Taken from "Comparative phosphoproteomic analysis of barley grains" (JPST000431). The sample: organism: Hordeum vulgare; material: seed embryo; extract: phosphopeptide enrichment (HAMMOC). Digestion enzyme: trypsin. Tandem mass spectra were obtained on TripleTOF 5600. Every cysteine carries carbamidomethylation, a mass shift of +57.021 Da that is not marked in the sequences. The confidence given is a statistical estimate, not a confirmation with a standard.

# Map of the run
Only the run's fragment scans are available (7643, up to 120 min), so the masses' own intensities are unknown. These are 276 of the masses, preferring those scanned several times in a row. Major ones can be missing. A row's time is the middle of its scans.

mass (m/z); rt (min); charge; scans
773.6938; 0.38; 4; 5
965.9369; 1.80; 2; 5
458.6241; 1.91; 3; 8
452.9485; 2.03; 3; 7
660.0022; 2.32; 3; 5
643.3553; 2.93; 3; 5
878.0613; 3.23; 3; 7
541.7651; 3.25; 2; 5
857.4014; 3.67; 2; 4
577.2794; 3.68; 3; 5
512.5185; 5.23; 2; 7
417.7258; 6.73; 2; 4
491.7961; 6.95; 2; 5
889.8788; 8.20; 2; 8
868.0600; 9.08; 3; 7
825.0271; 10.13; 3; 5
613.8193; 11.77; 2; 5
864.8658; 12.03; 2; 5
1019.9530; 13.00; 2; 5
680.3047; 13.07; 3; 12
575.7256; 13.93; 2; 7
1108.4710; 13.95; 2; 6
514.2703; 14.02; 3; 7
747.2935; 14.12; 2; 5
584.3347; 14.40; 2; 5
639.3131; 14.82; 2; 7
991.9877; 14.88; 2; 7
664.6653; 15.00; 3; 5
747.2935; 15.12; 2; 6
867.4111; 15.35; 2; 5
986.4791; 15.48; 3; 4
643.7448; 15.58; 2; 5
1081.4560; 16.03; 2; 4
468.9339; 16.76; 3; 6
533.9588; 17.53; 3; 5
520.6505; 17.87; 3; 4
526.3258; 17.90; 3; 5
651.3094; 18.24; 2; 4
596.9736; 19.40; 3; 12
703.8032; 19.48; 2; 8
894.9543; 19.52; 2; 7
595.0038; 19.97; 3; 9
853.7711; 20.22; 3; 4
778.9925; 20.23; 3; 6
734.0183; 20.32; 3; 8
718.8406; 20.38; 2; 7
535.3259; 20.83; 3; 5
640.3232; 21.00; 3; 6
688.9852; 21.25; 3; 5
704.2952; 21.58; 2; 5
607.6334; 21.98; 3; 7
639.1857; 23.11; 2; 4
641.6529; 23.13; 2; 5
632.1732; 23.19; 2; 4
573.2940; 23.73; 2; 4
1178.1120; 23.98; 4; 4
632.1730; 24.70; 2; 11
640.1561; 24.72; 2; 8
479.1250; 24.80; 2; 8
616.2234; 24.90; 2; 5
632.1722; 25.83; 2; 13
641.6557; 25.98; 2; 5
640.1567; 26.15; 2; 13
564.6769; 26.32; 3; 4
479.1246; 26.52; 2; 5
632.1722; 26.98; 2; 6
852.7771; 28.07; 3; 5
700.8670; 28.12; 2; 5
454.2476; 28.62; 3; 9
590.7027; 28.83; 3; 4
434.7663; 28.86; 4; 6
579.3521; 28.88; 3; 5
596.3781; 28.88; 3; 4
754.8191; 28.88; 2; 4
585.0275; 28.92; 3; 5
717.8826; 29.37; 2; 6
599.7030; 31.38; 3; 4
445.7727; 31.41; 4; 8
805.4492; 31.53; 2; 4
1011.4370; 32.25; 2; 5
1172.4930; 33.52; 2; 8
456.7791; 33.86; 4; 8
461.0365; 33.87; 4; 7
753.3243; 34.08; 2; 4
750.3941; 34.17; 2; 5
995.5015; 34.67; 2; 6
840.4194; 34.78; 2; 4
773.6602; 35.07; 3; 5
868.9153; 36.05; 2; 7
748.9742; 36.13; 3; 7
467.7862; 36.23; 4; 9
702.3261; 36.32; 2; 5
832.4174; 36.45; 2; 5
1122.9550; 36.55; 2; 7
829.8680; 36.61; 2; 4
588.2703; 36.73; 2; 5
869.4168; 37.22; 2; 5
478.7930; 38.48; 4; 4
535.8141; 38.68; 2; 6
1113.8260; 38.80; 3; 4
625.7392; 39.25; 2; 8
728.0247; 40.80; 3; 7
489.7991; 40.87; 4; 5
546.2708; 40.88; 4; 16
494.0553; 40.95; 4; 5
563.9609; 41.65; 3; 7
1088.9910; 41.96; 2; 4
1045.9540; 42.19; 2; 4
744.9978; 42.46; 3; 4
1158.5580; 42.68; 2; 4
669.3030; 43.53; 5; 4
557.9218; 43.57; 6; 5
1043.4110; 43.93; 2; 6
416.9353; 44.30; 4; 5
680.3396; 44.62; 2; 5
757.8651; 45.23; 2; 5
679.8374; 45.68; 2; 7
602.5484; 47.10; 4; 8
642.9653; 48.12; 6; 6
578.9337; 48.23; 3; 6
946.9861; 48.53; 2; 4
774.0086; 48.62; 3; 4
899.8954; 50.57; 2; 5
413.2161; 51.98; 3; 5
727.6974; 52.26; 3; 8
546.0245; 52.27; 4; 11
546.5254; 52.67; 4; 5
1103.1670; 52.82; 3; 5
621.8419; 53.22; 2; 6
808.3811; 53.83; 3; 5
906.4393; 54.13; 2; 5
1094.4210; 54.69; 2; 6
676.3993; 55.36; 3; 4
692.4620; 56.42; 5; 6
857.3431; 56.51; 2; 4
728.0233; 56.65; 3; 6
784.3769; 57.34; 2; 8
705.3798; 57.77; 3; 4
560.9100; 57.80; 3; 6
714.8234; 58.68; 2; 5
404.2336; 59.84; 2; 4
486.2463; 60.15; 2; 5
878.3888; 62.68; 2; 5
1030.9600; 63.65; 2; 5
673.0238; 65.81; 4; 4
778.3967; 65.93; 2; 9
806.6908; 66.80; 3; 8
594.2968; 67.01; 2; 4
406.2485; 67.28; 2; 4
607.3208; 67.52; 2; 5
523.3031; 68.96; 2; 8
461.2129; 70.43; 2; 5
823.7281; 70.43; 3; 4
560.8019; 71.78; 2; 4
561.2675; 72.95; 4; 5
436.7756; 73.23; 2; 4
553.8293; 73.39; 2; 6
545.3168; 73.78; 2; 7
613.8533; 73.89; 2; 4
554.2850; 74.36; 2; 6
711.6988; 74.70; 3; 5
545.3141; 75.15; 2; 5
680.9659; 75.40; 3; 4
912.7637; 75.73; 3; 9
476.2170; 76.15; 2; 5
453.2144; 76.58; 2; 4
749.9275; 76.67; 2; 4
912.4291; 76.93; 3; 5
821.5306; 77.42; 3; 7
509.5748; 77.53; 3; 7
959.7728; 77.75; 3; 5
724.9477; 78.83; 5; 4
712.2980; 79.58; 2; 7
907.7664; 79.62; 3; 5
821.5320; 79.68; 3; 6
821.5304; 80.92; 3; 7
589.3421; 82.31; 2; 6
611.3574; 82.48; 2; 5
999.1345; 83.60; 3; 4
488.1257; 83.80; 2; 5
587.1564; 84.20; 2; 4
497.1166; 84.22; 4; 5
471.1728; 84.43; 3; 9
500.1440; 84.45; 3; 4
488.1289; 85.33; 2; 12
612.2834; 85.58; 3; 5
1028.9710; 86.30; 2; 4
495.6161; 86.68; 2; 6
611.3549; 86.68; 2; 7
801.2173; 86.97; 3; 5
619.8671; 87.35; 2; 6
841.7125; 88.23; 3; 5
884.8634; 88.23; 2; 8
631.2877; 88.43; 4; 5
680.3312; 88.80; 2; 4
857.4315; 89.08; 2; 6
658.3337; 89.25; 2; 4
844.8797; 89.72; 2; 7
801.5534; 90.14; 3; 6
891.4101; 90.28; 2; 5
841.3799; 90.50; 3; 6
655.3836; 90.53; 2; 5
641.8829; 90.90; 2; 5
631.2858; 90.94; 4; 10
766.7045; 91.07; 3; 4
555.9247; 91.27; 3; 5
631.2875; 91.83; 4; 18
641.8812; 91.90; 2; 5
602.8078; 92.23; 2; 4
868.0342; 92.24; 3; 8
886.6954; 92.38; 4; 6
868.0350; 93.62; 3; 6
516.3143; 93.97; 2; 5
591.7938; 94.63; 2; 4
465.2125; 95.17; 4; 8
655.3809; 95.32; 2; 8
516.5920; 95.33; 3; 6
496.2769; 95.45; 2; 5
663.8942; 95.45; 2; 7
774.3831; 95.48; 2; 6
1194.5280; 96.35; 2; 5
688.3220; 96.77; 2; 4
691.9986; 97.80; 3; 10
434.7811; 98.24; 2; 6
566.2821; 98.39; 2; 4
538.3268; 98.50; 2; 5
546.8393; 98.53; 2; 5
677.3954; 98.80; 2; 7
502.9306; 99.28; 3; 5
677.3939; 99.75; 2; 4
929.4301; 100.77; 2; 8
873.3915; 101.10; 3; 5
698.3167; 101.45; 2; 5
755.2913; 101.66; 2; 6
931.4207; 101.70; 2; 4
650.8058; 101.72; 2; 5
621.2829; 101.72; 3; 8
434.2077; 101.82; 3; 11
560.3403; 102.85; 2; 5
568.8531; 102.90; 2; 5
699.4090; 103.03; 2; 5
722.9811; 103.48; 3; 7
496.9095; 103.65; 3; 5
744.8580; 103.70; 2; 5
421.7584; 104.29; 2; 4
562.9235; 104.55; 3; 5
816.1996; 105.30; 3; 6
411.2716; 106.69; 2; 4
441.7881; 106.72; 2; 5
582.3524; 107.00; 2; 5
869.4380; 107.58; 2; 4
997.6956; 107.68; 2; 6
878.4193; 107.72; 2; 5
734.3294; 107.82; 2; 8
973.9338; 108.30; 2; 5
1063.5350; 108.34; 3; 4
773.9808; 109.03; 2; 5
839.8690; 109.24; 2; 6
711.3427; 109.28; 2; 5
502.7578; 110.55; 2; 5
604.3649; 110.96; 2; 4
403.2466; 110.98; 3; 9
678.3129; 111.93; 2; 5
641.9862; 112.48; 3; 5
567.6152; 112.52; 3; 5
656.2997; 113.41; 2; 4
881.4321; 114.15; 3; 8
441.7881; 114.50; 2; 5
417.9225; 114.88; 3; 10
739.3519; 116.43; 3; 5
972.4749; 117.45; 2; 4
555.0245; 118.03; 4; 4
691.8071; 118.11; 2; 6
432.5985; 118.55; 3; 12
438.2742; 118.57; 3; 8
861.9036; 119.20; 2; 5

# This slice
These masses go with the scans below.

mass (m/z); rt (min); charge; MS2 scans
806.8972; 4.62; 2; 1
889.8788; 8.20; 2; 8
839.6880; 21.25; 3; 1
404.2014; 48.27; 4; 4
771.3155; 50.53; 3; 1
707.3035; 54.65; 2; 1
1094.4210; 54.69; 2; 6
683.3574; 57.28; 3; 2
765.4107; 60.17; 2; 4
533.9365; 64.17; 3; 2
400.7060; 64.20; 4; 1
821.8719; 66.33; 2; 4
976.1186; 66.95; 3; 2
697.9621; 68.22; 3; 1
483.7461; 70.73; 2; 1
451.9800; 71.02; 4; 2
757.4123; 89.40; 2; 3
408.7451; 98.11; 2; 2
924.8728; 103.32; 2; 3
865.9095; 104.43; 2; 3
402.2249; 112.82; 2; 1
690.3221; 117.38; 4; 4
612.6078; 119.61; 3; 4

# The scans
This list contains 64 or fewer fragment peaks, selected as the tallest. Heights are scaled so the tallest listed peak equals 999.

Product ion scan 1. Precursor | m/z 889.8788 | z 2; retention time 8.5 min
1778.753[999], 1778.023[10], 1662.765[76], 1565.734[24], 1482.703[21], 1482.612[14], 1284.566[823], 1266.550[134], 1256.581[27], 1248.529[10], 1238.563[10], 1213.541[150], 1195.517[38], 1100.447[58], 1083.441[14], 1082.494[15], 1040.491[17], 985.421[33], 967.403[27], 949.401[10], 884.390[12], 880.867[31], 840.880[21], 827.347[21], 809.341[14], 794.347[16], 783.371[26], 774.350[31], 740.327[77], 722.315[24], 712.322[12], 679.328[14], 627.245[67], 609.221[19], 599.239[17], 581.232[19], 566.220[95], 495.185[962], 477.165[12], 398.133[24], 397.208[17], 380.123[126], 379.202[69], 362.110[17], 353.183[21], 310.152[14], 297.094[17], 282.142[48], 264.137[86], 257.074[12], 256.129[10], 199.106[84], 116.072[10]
Peak assignments: 116.072 is y_1 | 398.133 is y_3 | 495.185 is y_4 | 566.220 is y_5 | 794.347 is y_7 | 627.245 is b_6 | 740.327 is b_7 | 827.347 is b_8 | 884.390 is b_9 | 985.421 is b_10 | 1100.447 is b_11 | 1213.541 is b_12 | 1284.566 is b_13 | 199.106 is y_2-H3PO4 | 380.123 is y_3-H2O | 397.208 is y_4-H3PO4 | 609.221 is b_6-H2O | 722.315 is b_7-H2O | 809.341 is b_8-H2O | 967.403 is b_10-H2O | 1195.517 is b_12-H2O | 1266.550 is b_13-H2O | 1565.734 is b_16-H3PO4 | 783.371 is b_16-H3PO4²⁺ | 599.239 is a_6 | 712.322 is a_7 | 1256.581 is a_13 | 840.880 is parent-H3PO4²⁺ | 880.867 is parent-H2O²⁺ | 1778.753 is parent
Rank 1: EDASSHISGTDLAPTT[Phospho]P (95%)

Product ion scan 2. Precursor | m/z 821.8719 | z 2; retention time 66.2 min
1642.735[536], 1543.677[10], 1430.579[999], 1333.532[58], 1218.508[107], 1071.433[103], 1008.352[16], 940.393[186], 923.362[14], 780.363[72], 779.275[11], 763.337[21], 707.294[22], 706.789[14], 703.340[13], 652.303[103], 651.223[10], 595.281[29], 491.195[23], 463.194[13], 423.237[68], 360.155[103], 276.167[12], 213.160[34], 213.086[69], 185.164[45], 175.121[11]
Peak assignments: 175.121 is y_1 | 276.167 is y_2 | 423.237 is y_3 | 595.281 is y_5 | 652.303 is y_6 | 780.363 is y_7 | 940.393 is y_8 | 1071.433 is y_9 | 1218.508 is y_10 | 1333.532 is y_11 | 1430.579 is y_12 | 1543.677 is y_13 | 213.160 is b_2 | 703.340 is b_6 | 763.337 is y_7-NH3 | 923.362 is y_8-NH3 | 706.789 is y_12-H2O²⁺ | 707.294 is y_12-NH3²⁺ | 185.164 is a_2 | 1642.735 is parent | 213.086 is internal PD | 360.155 is internal PDF | 491.195 is internal PDFM | 651.223 is internal PDFMC
Rank 1: VIPDFMCQGGDFTR (99%)

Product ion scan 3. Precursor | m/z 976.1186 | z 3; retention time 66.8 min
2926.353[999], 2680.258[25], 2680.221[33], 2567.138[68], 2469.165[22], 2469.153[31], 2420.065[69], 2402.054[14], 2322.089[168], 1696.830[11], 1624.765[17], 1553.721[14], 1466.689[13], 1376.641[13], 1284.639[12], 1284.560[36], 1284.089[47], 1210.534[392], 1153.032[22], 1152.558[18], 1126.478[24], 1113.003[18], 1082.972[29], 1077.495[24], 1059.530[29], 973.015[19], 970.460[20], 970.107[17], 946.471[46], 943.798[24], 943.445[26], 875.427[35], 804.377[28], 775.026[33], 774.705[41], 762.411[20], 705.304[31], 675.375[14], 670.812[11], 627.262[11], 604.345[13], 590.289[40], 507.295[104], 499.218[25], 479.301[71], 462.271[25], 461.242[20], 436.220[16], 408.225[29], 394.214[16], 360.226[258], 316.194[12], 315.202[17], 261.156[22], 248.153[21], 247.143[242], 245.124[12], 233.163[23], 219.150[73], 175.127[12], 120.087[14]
Peak assignments: 461.242 is y_4 | 590.289 is y_5 | 705.304 is y_6 | 804.377 is y_7 | 875.427 is y_8 | 946.471 is y_9 | 1059.530 is y_10 | 1082.972 is y_22²⁺ | 1126.478 is y_23²⁺ | 2420.065 is y_25 | 1210.534 is y_25²⁺ | 2680.221 is y_27 | 247.143 is b_2 | 360.226 is b_3 | 507.295 is b_4 | 604.345 is b_5 | 675.375 is b_6 | 762.411 is b_7 | 2567.138 is b_26 | 1284.089 is b_26²⁺ | 1376.641 is b_28²⁺ | 1466.689 is y_15-H3PO4 | 1553.721 is y_16-H3PO4 | 1624.765 is y_17-H3PO4 | 1077.495 is y_23-H3PO4²⁺ | 1113.003 is y_24-H3PO4²⁺ | 2322.089 is y_25-H3PO4 | 2402.054 is y_25-H2O | 2469.153 is y_26-H3PO4 | 2469.165 is b_26-H3PO4 | 219.150 is a_2 | 479.301 is a_4 | 943.445 is parent-H3PO4³⁺ | 970.107 is parent-H2O³⁺ | 970.460 is parent-NH3³⁺ | 408.225 is internal FLF
Rank 1: VFLFPASGADQAASGSGS[Phospho]HLAAVDETGQR (45%); VFLFPASGADQAASGS[Phospho]GSHLAAVDETGQR (40%); VFLFPASGADQAAS[Phospho]GSGSHLAAVDETGQR (10%)

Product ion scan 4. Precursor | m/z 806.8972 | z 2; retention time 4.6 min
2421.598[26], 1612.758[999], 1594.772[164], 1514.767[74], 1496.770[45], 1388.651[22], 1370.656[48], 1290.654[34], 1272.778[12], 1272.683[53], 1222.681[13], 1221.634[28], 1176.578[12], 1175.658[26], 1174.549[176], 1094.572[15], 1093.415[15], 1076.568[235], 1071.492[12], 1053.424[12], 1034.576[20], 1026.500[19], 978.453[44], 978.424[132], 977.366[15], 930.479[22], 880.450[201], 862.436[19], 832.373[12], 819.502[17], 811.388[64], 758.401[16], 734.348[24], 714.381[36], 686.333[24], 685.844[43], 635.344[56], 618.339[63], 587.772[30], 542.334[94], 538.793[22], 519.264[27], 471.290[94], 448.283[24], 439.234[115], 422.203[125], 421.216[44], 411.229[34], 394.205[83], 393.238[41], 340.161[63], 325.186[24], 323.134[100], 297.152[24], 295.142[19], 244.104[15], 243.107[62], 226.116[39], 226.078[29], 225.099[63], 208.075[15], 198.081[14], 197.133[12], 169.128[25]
Peak assignments: 471.290 is y_4 | 542.334 is y_5 | 714.381 is y_7 | 978.424 is y_9 | 1174.549 is y_11 | 587.772 is y_11²⁺ | 1370.656 is y_13 | 685.844 is y_13²⁺ | 243.107 is b_2 | 340.161 is b_3 | 439.234 is b_4 | 635.344 is b_6 | 880.450 is y_9-H3PO4 | 1076.568 is y_11-H3PO4 | 538.793 is y_11-H3PO4²⁺ | 1175.658 is y_12-H3PO4 | 1272.683 is y_13-H3PO4 | 734.348 is y_14-NH3²⁺ | 225.099 is b_2-H2O | 226.078 is b_2-NH3 | 323.134 is b_3-NH3 | 421.216 is b_4-H2O | 422.203 is b_4-NH3 | 519.264 is b_5-NH3 | 1053.424 is b_10-H2O | 1612.758 is parent | 226.116 is internal PQ | 297.152 is internal APQ | 325.186 is internal PQV
Rank 1: QNPVPVPS[Phospho]GDAPQVK (90%)

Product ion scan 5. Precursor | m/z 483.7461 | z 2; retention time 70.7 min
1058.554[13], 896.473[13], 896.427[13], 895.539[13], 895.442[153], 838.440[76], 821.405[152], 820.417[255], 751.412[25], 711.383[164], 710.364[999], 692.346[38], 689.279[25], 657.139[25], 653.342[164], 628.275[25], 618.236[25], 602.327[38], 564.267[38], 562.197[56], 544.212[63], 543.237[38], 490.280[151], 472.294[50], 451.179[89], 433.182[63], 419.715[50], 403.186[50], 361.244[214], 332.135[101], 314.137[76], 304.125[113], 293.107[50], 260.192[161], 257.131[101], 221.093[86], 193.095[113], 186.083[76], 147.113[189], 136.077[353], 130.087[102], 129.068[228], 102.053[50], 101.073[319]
Peak assignments: 147.113 is y_1 | 260.192 is y_2 | 361.244 is y_3 | 490.280 is y_4 | 653.342 is y_5 | 710.364 is y_6 | 838.440 is y_7 | 419.715 is y_7²⁺ | 895.442 is y_8 | 129.068 is b_2 | 314.137 is b_4 | 130.087 is y_1-NH3 | 692.346 is y_6-H2O | 820.417 is y_7-H2O | 821.405 is y_7-NH3 | 689.279 is b_7-H2O | 101.073 is a_2 | 451.179 is internal GYET | 102.053 is Imm-E | 136.077 is Imm-Y
Rank 1: AGQGYETLK (99%)

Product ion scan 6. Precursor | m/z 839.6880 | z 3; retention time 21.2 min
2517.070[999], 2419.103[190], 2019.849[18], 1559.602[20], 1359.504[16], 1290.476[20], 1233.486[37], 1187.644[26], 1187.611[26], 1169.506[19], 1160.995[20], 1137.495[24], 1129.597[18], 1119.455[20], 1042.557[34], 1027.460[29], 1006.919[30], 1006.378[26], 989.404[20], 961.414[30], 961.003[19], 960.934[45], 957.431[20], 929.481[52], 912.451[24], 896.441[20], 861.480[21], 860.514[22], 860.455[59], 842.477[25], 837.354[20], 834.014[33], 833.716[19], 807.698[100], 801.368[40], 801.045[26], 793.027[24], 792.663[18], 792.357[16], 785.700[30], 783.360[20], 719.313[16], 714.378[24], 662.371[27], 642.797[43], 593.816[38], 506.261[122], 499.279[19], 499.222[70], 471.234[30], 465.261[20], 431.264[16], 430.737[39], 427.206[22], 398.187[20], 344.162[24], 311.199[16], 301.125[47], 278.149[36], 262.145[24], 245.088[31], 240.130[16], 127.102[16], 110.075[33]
Peak assignments: 262.145 is y_2 | 506.261 is y_4 | 662.371 is y_5 | 860.455 is y_7 | 430.737 is y_7²⁺ | 1027.460 is y_8 | 642.797 is y_11²⁺ | 499.222 is b_4 | 989.404 is b_8 | 1290.476 is b_11 | 929.481 is y_8-H3PO4 | 1042.557 is y_9-H3PO4 | 1129.597 is y_10-H3PO4 | 593.816 is y_11-H3PO4²⁺ | 960.934 is y_17-H3PO4²⁺ | 344.162 is b_3-H2O | 1359.504 is b_12-H2O | 1559.602 is b_14-H3PO4 | 1119.455 is b_19-H2O²⁺ | 471.234 is a_4 | 834.014 is parent-NH3³⁺
Rank 1: TPYHPMM[Oxidation]DEDGSLS[Phospho]PTRPFDK (50%); TPYHPM[Oxidation]MDEDGSLS[Phospho]PTRPFDK (45%)

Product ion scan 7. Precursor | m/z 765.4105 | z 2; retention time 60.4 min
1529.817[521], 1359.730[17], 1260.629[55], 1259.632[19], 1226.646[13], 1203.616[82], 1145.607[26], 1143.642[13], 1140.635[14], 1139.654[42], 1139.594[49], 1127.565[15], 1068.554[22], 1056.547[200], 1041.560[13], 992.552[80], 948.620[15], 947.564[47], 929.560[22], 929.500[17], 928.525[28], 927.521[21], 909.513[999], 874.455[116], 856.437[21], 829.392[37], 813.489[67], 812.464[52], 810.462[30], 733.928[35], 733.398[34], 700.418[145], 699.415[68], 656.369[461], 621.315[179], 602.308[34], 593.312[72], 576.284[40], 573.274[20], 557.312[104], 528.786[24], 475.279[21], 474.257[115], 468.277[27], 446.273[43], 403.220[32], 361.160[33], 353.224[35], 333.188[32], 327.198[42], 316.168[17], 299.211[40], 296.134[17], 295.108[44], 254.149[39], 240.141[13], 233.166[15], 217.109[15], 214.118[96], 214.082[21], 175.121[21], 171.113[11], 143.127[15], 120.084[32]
Peak assignments: 175.121 is y_1 | 656.369 is y_6 | 812.464 is y_8 | 909.513 is y_9 | 1056.547 is y_10 | 528.786 is y_10²⁺ | 1203.616 is y_11 | 602.308 is y_11²⁺ | 214.118 is b_3 | 327.198 is b_4 | 621.315 is b_6 | 874.455 is b_9 | 1226.646 is b_13 | 992.552 is y_10-CH4SO | 593.312 is y_11-H2O²⁺ | 856.437 is b_9-H2O | 1529.817 is parent | 254.149 is internal PGV | 295.108 is internal FM[Oxidation]
Rank 1: GGVLFM[Oxidation]PGVPGVVER (99%)

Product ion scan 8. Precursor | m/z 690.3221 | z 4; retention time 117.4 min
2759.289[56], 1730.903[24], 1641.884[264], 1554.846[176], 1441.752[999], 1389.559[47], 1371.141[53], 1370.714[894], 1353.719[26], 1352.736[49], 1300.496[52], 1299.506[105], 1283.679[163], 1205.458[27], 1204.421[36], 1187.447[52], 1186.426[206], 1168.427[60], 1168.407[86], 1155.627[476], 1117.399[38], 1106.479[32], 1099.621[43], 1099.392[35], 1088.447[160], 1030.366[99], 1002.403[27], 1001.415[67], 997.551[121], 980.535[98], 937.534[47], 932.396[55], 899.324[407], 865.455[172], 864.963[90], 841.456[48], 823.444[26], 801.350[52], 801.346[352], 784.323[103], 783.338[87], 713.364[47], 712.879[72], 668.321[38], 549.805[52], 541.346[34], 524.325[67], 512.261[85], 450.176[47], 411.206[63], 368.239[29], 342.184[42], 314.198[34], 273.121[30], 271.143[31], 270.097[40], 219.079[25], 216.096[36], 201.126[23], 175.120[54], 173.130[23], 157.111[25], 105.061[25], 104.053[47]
Peak assignments: 175.120 is y_1 | 997.551 is y_9 | 549.805 is y_10²⁺ | 1155.627 is y_11 | 1283.679 is y_12 | 1370.714 is y_13 | 1441.752 is y_14 | 1554.846 is y_15 | 1641.884 is y_16 | 864.963 is y_17²⁺ | 342.184 is b_3 | 899.324 is b_8 | 1030.366 is b_9 | 1117.399 is b_10 | 1204.421 is b_11 | 524.325 is y_4-NH3 | 980.535 is y_9-NH3 | 712.879 is y_14-NH3²⁺ | 411.206 is b_4-H3PO4 | 512.261 is b_5-H3PO4 | 801.350 is b_8-H3PO4 | 932.396 is b_9-H3PO4 | 1099.392 is b_10-H2O | 1186.426 is b_11-H2O | 1299.506 is b_12-H2O | 1300.496 is b_12-NH3 | 314.198 is a_3 | 216.096 is internal SQ | 219.079 is internal MS | 273.121 is internal SQG | 104.053 is Imm-M
Rank 1: RNAS[Phospho]TSSDMSSLASQGTPSNSAPLRR (50%); RNASTS[Phospho]SDMSSLASQGTPSNSAPLRR (20%); RNAST[Phospho]SSDMSSLASQGTPSNSAPLRR (15%); RNASTSS[Phospho]DMSSLASQGTPSNSAPLRR (10%)

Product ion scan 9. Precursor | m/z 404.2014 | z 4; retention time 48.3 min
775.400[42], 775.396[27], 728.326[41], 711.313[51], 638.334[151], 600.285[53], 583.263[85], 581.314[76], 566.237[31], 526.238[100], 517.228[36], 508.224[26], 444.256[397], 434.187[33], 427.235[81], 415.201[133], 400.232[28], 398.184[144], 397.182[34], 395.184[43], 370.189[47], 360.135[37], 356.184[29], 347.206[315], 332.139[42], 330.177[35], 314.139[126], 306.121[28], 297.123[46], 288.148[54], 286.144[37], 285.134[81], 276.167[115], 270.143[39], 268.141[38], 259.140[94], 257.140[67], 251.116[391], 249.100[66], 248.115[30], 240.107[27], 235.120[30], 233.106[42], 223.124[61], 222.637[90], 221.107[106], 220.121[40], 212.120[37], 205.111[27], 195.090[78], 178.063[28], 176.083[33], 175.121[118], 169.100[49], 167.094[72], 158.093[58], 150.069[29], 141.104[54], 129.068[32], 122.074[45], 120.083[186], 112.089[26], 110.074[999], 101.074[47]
Peak assignments: 175.121 is y_1 | 276.167 is y_2 | 347.206 is y_3 | 444.256 is y_4 | 581.314 is y_5 | 638.334 is y_6 | 775.396 is y_7 | 259.140 is y_7³⁺ | 251.116 is b_2 | 398.184 is b_3 | 526.238 is b_4 | 583.263 is b_5 | 711.313 is b_6 | 517.228 is b_9²⁺ | 158.093 is y_1-NH3 | 330.177 is y_3-NH3 | 427.235 is y_4-NH3 | 600.285 is y_11-NH3²⁺ | 233.106 is b_2-H2O | 508.224 is b_4-H2O | 566.237 is b_5-NH3 | 370.189 is a_3 | 235.120 is internal HP | 257.140 is internal HF-CO | 270.143 is internal PAT | 285.134 is internal HF | 110.074 is Imm-H | 120.083 is Imm-F
Rank 1: [Acetyl]-AHFQGQQHGHPATR (90%)

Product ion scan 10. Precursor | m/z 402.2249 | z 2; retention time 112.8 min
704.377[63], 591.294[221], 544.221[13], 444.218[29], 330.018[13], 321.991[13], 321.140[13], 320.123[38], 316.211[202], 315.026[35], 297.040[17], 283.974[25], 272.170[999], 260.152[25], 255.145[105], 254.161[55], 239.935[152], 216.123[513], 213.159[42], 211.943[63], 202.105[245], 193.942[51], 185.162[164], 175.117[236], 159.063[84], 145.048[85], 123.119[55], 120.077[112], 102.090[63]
Peak assignments: 175.117 is y_1 | 272.170 is y_2 | 444.218 is y_4 | 591.294 is y_5 | 704.377 is y_6 | 213.159 is b_2 | 254.161 is y_2-H2O | 255.145 is y_2-NH3 | 185.162 is a_2 | 320.123 is internal FGD
Rank 1: VLFGDPR (98%)

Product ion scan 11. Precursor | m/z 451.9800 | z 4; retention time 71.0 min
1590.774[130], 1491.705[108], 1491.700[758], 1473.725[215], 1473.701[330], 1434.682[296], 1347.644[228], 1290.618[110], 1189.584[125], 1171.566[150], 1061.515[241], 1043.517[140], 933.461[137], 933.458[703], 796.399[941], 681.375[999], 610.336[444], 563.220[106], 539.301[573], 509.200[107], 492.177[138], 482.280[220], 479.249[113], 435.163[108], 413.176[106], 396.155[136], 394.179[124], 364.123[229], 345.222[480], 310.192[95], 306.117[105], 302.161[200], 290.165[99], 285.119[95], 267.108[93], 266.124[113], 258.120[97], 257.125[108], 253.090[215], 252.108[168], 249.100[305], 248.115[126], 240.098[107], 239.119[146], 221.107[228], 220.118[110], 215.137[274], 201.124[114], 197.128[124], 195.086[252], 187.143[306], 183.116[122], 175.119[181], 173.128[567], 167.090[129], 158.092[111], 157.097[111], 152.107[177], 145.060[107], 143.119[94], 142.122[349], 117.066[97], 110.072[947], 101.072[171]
Peak assignments: 175.119 is y_1 | 345.222 is y_3 | 482.280 is y_4 | 539.301 is y_5 | 610.336 is y_6 | 681.375 is y_7 | 796.399 is y_8 | 933.461 is y_9 | 1061.515 is y_10 | 1189.584 is y_11 | 1290.618 is y_12 | 1347.644 is y_13 | 1434.682 is y_14 | 1491.705 is y_15 | 1590.774 is y_16 | 215.137 is b_2 | 158.092 is y_1-NH3 | 1043.517 is y_10-H2O | 1171.566 is y_11-H2O | 1473.701 is y_15-H2O | 197.128 is b_2-H2O | 187.143 is a_2 | 117.066 is internal GS-CO | 145.060 is internal GS | 157.097 is internal VG | 167.090 is internal GH-CO | 173.128 is internal TV-CO | 195.086 is internal GH | 201.124 is internal TV | 252.108 is internal GHG | 253.090 is internal HD | 257.125 is internal QQ | 266.124 is internal QH | 394.179 is internal QQH | 101.072 is Imm-Q | 110.072 is Imm-H
Rank 1: LTVGSGTQQHDAAGHGIR (99%)

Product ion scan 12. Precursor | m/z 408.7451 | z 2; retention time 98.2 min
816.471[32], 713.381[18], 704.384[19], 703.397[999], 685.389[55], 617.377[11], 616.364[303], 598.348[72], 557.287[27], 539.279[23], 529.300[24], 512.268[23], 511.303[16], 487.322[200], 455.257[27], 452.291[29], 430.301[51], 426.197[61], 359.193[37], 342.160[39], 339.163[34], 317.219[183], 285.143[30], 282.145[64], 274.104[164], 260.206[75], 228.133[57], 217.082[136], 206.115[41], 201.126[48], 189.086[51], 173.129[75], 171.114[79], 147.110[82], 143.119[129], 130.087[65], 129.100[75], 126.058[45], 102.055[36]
Peak assignments: 317.219 is y_3 | 430.301 is y_4 | 487.322 is y_5 | 616.364 is y_6 | 703.397 is y_7 | 201.126 is b_2 | 557.287 is b_6 | 129.100 is y_1-H2O | 130.087 is y_1-NH3 | 598.348 is y_6-H2O | 685.389 is y_7-H2O | 539.279 is b_6-H2O | 173.129 is a_2 | 529.300 is a_6 | 143.119 is internal GL-CO | 171.114 is internal GL | 189.086 is internal SE-CO | 217.082 is internal SE | 228.133 is internal GLG | 274.104 is internal SEG | 102.055 is Imm-E
Rank 1: ISEGLGLK (99%)

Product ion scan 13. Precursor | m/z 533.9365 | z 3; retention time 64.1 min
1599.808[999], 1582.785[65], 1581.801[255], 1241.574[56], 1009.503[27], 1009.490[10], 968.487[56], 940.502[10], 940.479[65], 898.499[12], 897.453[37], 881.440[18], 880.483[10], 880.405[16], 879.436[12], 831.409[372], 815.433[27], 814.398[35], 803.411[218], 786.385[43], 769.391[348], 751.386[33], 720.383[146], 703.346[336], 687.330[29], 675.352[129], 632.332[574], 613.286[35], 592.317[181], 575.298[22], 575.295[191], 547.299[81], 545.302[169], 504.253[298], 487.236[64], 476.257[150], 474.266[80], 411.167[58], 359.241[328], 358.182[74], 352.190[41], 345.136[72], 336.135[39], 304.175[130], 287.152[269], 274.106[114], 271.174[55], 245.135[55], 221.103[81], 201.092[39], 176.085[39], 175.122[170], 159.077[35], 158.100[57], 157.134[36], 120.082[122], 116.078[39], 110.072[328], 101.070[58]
Peak assignments: 175.122 is y_1 | 359.241 is y_3 | 474.266 is y_4 | 545.302 is y_5 | 632.332 is y_6 | 769.391 is y_7 | 897.453 is y_8 | 304.175 is b_2 | 504.253 is b_4 | 575.295 is b_5 | 703.346 is b_6 | 831.409 is b_7 | 968.487 is b_8 | 1241.574 is b_11 | 271.174 is y_2-NH3 | 751.386 is y_7-H2O | 879.436 is y_8-H2O | 287.152 is b_2-NH3 | 358.182 is b_3-NH3 | 487.236 is b_4-NH3 | 814.398 is b_7-NH3 | 476.257 is a_4 | 547.299 is a_5 | 675.352 is a_6 | 803.411 is a_7 | 159.077 is internal SA | 101.070 is Imm-Q | 110.072 is Imm-H | 120.082 is Imm-F
Rank 1: FRAEAQQHSADAIR (99%)

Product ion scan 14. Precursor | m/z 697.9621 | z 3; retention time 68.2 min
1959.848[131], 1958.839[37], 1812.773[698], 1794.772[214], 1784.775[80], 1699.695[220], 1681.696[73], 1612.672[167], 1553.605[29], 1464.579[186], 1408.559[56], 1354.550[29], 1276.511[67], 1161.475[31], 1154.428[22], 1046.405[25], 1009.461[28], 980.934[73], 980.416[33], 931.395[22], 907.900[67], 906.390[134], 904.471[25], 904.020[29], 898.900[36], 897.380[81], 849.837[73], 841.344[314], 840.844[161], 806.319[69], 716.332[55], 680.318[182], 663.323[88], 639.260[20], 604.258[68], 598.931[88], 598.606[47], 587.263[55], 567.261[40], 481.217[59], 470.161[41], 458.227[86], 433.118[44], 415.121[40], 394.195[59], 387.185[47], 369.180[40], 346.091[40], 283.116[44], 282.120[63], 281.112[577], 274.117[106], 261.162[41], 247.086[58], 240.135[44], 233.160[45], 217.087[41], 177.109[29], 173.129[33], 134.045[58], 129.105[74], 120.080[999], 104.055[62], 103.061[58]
Peak assignments: 134.045 is y_1 | 281.112 is y_2 | 394.195 is y_3 | 931.395 is y_8 | 1046.405 is y_9 | 387.185 is b_3 | 458.227 is b_4 | 1161.475 is b_10 | 1276.511 is b_11 | 1464.579 is b_13 | 806.319 is b_14²⁺ | 849.837 is b_15²⁺ | 906.390 is b_16²⁺ | 1958.839 is b_17 | 240.135 is b_2-H2O | 369.180 is b_3-H2O | 840.844 is b_15-H2O²⁺ | 841.344 is b_15-NH3²⁺ | 1794.772 is b_16-NH3 | 897.380 is b_16-H2O²⁺ | 433.118 is internal SDDD | 104.055 is Imm-M | 120.080 is Imm-F
Rank 1: KEEAKEESDDDMGFSLFD (98%)

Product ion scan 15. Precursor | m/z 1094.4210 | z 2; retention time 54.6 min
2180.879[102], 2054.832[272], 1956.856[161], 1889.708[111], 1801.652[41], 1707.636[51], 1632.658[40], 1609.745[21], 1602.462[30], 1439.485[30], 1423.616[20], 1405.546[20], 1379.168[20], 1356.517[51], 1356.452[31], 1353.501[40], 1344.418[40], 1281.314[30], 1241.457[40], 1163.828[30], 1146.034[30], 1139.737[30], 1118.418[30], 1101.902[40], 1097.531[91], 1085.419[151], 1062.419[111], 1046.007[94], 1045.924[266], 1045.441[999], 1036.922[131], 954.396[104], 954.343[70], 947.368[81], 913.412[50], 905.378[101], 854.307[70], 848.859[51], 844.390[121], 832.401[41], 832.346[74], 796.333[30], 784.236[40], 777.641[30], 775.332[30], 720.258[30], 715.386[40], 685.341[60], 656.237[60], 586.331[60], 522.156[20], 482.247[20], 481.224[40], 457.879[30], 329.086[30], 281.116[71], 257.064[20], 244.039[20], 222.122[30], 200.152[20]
Relative to scan 14, the neutral mass is about 95.96 Da heavier. The peaks in common include scan 14's y_2. Moved by the same mass, divided by the ion's charge: that scan's b_14²⁺ to 854.307, b_17 to 2054.832.
Peak assignments: 281.116 is y_2 | 481.224 is y_4 | 832.346 is y_7 | 947.368 is y_8 | 1062.419 is y_9 | 1344.418 is y_11 | 1801.652 is y_15 | 586.331 is b_5 | 844.390 is b_7 | 1241.457 is b_10 | 1707.636 is b_14 | 854.307 is b_14²⁺ | 2054.832 is b_17 | 1632.658 is y_14-H3PO4 | 913.412 is b_8-H3PO4 | 1405.546 is b_12-H3PO4 | 1889.708 is b_16-H2O | 905.378 is b_16-H3PO4²⁺ | 1045.441 is parent-H3PO4²⁺ | 1085.419 is parent-H2O²⁺
Rank 1: KEEAKEES[Phospho]DDDM[Oxidation]GFSLFD (99%)

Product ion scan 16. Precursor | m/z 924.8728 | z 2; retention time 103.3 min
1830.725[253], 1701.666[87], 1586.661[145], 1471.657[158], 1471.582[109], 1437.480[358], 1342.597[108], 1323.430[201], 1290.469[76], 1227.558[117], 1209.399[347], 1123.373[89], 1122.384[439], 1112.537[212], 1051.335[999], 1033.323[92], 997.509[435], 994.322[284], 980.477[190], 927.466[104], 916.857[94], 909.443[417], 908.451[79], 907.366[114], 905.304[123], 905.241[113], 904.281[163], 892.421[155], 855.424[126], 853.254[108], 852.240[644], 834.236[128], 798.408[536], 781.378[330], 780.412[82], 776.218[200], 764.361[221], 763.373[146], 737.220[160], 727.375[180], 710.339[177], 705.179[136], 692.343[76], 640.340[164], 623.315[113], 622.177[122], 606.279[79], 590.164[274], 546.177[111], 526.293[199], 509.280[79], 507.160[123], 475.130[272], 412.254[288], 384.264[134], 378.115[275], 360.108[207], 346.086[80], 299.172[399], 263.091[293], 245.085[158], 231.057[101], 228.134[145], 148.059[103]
Peak assignments: 892.421 is y_7 | 231.057 is b_2 | 1701.666 is b_15
Rank 1: DDADDEASHGDRCEKK isolated at M+1 (15%); CECSHEDDEANKAGAR (15%)

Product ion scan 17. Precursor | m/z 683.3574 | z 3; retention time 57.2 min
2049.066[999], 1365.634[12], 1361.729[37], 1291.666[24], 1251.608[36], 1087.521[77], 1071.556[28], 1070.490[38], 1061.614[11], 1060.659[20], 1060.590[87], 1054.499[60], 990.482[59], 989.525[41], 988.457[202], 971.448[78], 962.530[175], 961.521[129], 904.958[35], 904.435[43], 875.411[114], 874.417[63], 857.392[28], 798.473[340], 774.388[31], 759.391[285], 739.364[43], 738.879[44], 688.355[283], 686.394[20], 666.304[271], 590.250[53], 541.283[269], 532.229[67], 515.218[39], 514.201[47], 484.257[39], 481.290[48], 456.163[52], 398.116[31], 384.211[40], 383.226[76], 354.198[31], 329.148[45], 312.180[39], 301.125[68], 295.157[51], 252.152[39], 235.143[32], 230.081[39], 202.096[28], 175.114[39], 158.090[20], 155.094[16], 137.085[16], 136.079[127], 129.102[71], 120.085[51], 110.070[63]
Peak assignments: 312.180 is y_2 | 484.257 is y_4 | 541.283 is y_5 | 688.355 is y_6 | 759.391 is y_7 | 874.417 is y_8 | 988.457 is y_9 | 1087.521 is y_10 | 798.473 is b_8 | 961.521 is b_9 | 1060.590 is b_10 | 158.090 is y_1-NH3 | 295.157 is y_2-NH3 | 857.392 is y_8-NH3 | 971.448 is y_9-NH3 | 1070.490 is y_10-NH3 | 383.226 is b_4-NH3 | 774.388 is b_15-NH3²⁺ | 329.148 is internal VND | 110.070 is Imm-H | 136.079 is Imm-Y
Rank 1: KLASVADLYVNDAFGTAHR (99%)

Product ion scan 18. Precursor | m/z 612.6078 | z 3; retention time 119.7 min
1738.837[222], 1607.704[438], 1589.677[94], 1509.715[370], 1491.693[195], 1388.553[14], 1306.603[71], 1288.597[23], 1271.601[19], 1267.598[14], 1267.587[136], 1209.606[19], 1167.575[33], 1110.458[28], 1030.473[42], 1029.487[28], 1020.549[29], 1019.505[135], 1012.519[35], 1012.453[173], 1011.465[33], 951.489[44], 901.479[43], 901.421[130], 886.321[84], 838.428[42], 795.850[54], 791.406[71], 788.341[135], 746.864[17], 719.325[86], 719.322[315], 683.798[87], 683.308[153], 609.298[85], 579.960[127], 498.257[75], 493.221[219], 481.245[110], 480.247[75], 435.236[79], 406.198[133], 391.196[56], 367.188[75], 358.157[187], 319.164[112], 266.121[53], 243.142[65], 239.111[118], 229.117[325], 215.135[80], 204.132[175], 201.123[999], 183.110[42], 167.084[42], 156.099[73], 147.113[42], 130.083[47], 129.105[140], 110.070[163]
Peak assignments: 147.113 is y_1 | 204.132 is y_2 | 319.164 is y_3 | 406.198 is y_4 | 493.221 is y_5 | 719.322 is y_7 | 886.321 is y_8 | 1607.704 is y_14 | 229.117 is b_2 | 358.157 is b_3 | 788.341 is y_8-H3PO4 | 901.421 is y_9-H3PO4 | 1029.487 is y_10-H3PO4 | 1267.587 is y_12-H3PO4 | 1509.715 is y_14-H3PO4 | 1589.677 is y_14-H2O | 795.850 is y_14-NH3²⁺ | 1019.505 is b_9-H3PO4 | 201.123 is a_2 | 481.245 is internal EITH | 110.070 is Imm-H
Rank 1: DIEITHQIS[Phospho]PESSDGK (99%)

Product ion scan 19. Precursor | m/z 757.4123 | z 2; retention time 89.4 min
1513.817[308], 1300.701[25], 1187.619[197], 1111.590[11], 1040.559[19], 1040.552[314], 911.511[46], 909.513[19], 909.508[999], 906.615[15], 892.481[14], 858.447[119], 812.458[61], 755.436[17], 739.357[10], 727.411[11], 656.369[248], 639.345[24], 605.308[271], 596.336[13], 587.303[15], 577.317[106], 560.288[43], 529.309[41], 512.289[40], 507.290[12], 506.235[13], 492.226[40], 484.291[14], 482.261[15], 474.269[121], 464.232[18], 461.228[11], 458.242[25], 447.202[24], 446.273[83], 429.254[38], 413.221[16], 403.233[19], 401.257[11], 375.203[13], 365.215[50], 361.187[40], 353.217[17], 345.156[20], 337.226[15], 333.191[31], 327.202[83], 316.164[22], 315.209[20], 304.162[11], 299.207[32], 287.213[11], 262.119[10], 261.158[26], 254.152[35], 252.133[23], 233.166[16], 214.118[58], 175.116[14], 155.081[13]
Against scan 7, this peptide measures about 16.00 Da lighter. Recurring here: that scan's b_3, b_4, y_1, y_6, y_8 and y_9. Moved by the same mass: scan 7's b_6 to 605.308, b_9 to 858.447, y_10 to 1040.559, y_11 to 1187.619.
Peak assignments: 175.116 is y_1 | 304.162 is y_2 | 403.233 is y_3 | 656.369 is y_6 | 755.436 is y_7 | 812.458 is y_8 | 909.513 is y_9 | 1040.559 is y_10 | 1187.619 is y_11 | 1300.701 is y_12 | 214.118 is b_3 | 327.202 is b_4 | 474.269 is b_5 | 605.308 is b_6 | 858.447 is b_9 | 1111.590 is b_12 | 484.291 is y_4-H2O | 639.345 is y_6-NH3 | 892.481 is y_9-NH3 | 587.303 is b_6-H2O | 299.207 is a_4 | 446.273 is a_5 | 577.317 is a_6 | 1513.817 is parent | 353.217 is internal VPGV | 482.261 is internal PGVVE | 507.290 is internal PGVPGV
Rank 1: GGVLFMPGVPGVVER (99%)

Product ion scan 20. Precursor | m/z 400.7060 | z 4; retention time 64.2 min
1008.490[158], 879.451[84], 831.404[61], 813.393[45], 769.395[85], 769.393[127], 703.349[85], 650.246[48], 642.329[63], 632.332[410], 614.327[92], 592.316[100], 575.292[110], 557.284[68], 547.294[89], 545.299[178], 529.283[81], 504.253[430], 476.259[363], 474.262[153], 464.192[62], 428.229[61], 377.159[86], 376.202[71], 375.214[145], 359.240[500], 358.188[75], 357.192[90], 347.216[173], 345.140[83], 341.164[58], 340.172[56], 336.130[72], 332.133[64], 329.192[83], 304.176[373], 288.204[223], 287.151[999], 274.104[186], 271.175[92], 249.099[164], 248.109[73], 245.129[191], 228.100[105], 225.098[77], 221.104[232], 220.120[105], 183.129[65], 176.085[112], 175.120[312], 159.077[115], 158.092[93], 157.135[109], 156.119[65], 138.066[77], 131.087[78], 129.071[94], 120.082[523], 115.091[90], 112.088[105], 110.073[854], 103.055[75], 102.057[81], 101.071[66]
Same neutral mass as scan 13, at another charge and at about the same time. The peaks in common include scan 13's b_6, b_7, y_1, y_3, y_4, y_5, y_6 and y_7.
Peak assignments: 175.120 is y_1 | 288.204 is y_2 | 359.240 is y_3 | 474.262 is y_4 | 545.299 is y_5 | 632.332 is y_6 | 769.395 is y_7 | 304.176 is b_2 | 375.214 is b_3 | 504.253 is b_4 | 575.292 is b_5 | 703.349 is b_6 | 831.404 is b_7 | 158.092 is y_1-NH3 | 271.175 is y_2-NH3 | 614.327 is y_6-H2O | 376.202 is y_7-H2O²⁺ | 879.451 is y_8-H2O | 1008.490 is y_9-NH3 | 287.151 is b_2-NH3 | 358.188 is b_3-NH3 | 557.284 is b_5-H2O | 813.393 is b_7-H2O | 347.216 is a_3 | 476.259 is a_4 | 547.294 is a_5 | 159.077 is internal SA | 225.098 is internal HS | 274.104 is internal SAD | 345.140 is internal SADA | 101.071 is Imm-Q | 110.073 is Imm-H | 120.082 is Imm-F
Rank 1: FRAEAQQHSADAIR (99%)

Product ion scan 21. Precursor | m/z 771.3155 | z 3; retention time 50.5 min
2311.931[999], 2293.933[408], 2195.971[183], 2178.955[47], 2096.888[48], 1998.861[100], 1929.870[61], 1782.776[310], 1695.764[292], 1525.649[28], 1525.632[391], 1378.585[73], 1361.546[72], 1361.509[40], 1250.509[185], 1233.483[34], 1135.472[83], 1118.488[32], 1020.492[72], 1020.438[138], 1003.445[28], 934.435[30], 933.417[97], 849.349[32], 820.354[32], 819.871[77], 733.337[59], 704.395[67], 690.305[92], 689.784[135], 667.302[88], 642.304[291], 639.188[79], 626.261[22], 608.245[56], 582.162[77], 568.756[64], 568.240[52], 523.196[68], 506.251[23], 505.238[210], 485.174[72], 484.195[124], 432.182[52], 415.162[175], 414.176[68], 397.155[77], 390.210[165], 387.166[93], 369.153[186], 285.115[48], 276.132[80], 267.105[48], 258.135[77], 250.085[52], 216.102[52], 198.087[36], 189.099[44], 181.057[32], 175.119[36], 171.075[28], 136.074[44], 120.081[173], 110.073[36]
Peak assignments: 175.119 is y_1 | 390.210 is y_3 | 505.238 is y_4 | 642.304 is y_5 | 933.417 is y_7 | 1020.438 is y_8 | 1135.472 is y_9 | 568.240 is y_9²⁺ | 1250.509 is y_10 | 1378.585 is y_11 | 689.784 is y_11²⁺ | 1525.632 is y_12 | 819.871 is y_13²⁺ | 1695.764 is y_14 | 1782.776 is y_15 | 1929.870 is y_16 | 216.102 is b_2 | 1233.483 is y_10-NH3 | 1361.546 is y_11-NH3 | 1998.861 is y_17-H3PO4 | 198.087 is b_2-H2O | 285.115 is b_3-H3PO4 | 432.182 is b_4-H3PO4 | 1361.509 is b_12-H2O | 2311.931 is parent | 110.073 is Imm-H | 120.081 is Imm-F | 136.074 is Imm-Y
Rank 1: QSS[Phospho]FSGLFQDDSYQHDTNR (75%); QS[Phospho]SFSGLFQDDSYQHDTNR (15%); QSSFS[Phospho]GLFQDDSYQHDTNR (10%)

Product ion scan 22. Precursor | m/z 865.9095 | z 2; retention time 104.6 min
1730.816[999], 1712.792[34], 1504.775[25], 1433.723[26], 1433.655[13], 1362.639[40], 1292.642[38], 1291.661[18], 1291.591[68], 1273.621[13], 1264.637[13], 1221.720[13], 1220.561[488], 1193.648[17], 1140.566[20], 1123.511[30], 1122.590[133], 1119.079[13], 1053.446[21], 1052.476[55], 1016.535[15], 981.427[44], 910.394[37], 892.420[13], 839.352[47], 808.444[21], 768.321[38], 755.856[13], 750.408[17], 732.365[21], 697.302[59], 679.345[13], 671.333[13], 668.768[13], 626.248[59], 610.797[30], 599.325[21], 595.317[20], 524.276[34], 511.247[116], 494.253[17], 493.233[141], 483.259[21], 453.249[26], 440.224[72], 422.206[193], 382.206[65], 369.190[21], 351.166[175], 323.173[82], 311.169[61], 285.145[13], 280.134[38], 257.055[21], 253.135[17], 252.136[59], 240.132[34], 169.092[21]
Peak assignments: 626.248 is y_6 | 697.302 is y_7 | 768.321 is y_8 | 839.352 is y_9 | 910.394 is y_10 | 981.427 is y_11 | 1052.476 is y_12 | 1123.511 is y_13 | 1220.561 is y_14 | 610.797 is y_14²⁺ | 1291.591 is y_15 | 1362.639 is y_16 | 1433.655 is y_17 | 511.247 is b_6 | 679.345 is b_8 | 599.325 is y_7-H3PO4 | 1122.590 is y_14-H3PO4 | 1193.648 is y_15-H3PO4 | 1264.637 is y_16-H3PO4 | 280.134 is b_3-H2O | 351.166 is b_4-H2O | 422.206 is b_5-H2O | 493.233 is b_6-H2O | 732.365 is b_9-H2O | 1016.535 is b_13-H2O | 240.132 is internal PAA | 311.169 is internal PAAA | 382.206 is internal PAAAA
Rank 1: EPAAAAPAAAAAAAGAS[Phospho]PSK (60%); EPAAAAPAAAAAAAGASPS[Phospho]K (40%)

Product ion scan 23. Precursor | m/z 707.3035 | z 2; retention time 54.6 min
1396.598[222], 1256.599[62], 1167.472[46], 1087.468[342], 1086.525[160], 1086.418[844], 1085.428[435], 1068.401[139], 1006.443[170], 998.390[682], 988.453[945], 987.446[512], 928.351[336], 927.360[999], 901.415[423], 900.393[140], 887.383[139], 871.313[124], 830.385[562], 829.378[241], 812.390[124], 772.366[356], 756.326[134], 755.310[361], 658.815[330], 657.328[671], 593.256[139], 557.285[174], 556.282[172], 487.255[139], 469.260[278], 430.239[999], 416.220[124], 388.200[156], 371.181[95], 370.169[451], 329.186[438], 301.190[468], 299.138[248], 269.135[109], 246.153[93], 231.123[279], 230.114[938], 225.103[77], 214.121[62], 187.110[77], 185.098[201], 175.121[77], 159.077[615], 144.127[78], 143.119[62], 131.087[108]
Peak assignments: 175.121 is y_1 | 246.153 is y_2 | 430.239 is y_4 | 755.310 is y_7 | 927.360 is y_9 | 998.390 is y_10 | 1085.428 is y_11 | 159.077 is b_2 | 230.114 is b_3 | 329.186 is b_4 | 416.220 is b_5 | 487.255 is b_6 | 556.282 is y_6-H3PO4 | 657.328 is y_7-H3PO4 | 772.366 is y_8-H3PO4 | 829.378 is y_9-H3PO4 | 987.446 is y_11-H3PO4 | 1068.401 is y_11-NH3 | 1086.525 is y_12-H3PO4 | 1167.472 is y_12-NH3 | 301.190 is a_4 | 187.110 is internal VS
Rank 1: TGAVSAGDTGS[Phospho]PSAR (95%)

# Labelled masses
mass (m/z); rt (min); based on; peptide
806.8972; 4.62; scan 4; QNPVPVPS[Phospho]GDAPQVK
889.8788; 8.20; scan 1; EDASSHISGTDLAPTT[Phospho]P
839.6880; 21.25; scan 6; TPYHPMM[Oxidation]DEDGSLS[Phospho]PTRPFDK (site uncertain)
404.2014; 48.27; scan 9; [Acetyl]-AHFQGQQHGHPATR
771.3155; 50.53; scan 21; QSS[Phospho]FSGLFQDDSYQHDTNR (site uncertain)
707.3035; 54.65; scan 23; TGAVSAGDTGS[Phospho]PSAR
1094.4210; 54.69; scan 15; KEEAKEES[Phospho]DDDM[Oxidation]GFSLFD
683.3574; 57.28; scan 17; KLASVADLYVNDAFGTAHR
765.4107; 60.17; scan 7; GGVLFM[Oxidation]PGVPGVVER
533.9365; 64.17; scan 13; FRAEAQQHSADAIR
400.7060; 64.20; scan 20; FRAEAQQHSADAIR
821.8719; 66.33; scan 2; VIPDFMCQGGDFTR
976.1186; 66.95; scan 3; VFLFPASGADQAASGSGS[Phospho]HLAAVDETGQR (site uncertain)
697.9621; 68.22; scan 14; KEEAKEESDDDMGFSLFD
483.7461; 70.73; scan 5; AGQGYETLK
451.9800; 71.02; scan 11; LTVGSGTQQHDAAGHGIR
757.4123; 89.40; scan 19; GGVLFMPGVPGVVER
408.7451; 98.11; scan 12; ISEGLGLK
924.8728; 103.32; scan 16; DDADDEASHGDRCEKK isolated at M+1 (only a guess)
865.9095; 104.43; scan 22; EPAAAAPAAAAAAAGAS[Phospho]PSK (site uncertain)
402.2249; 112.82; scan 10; VLFGDPR
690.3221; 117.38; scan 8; RNAS[Phospho]TSSDMSSLASQGTPSNSAPLRR (site uncertain)
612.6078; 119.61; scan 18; DIEITHQIS[Phospho]PESSDGK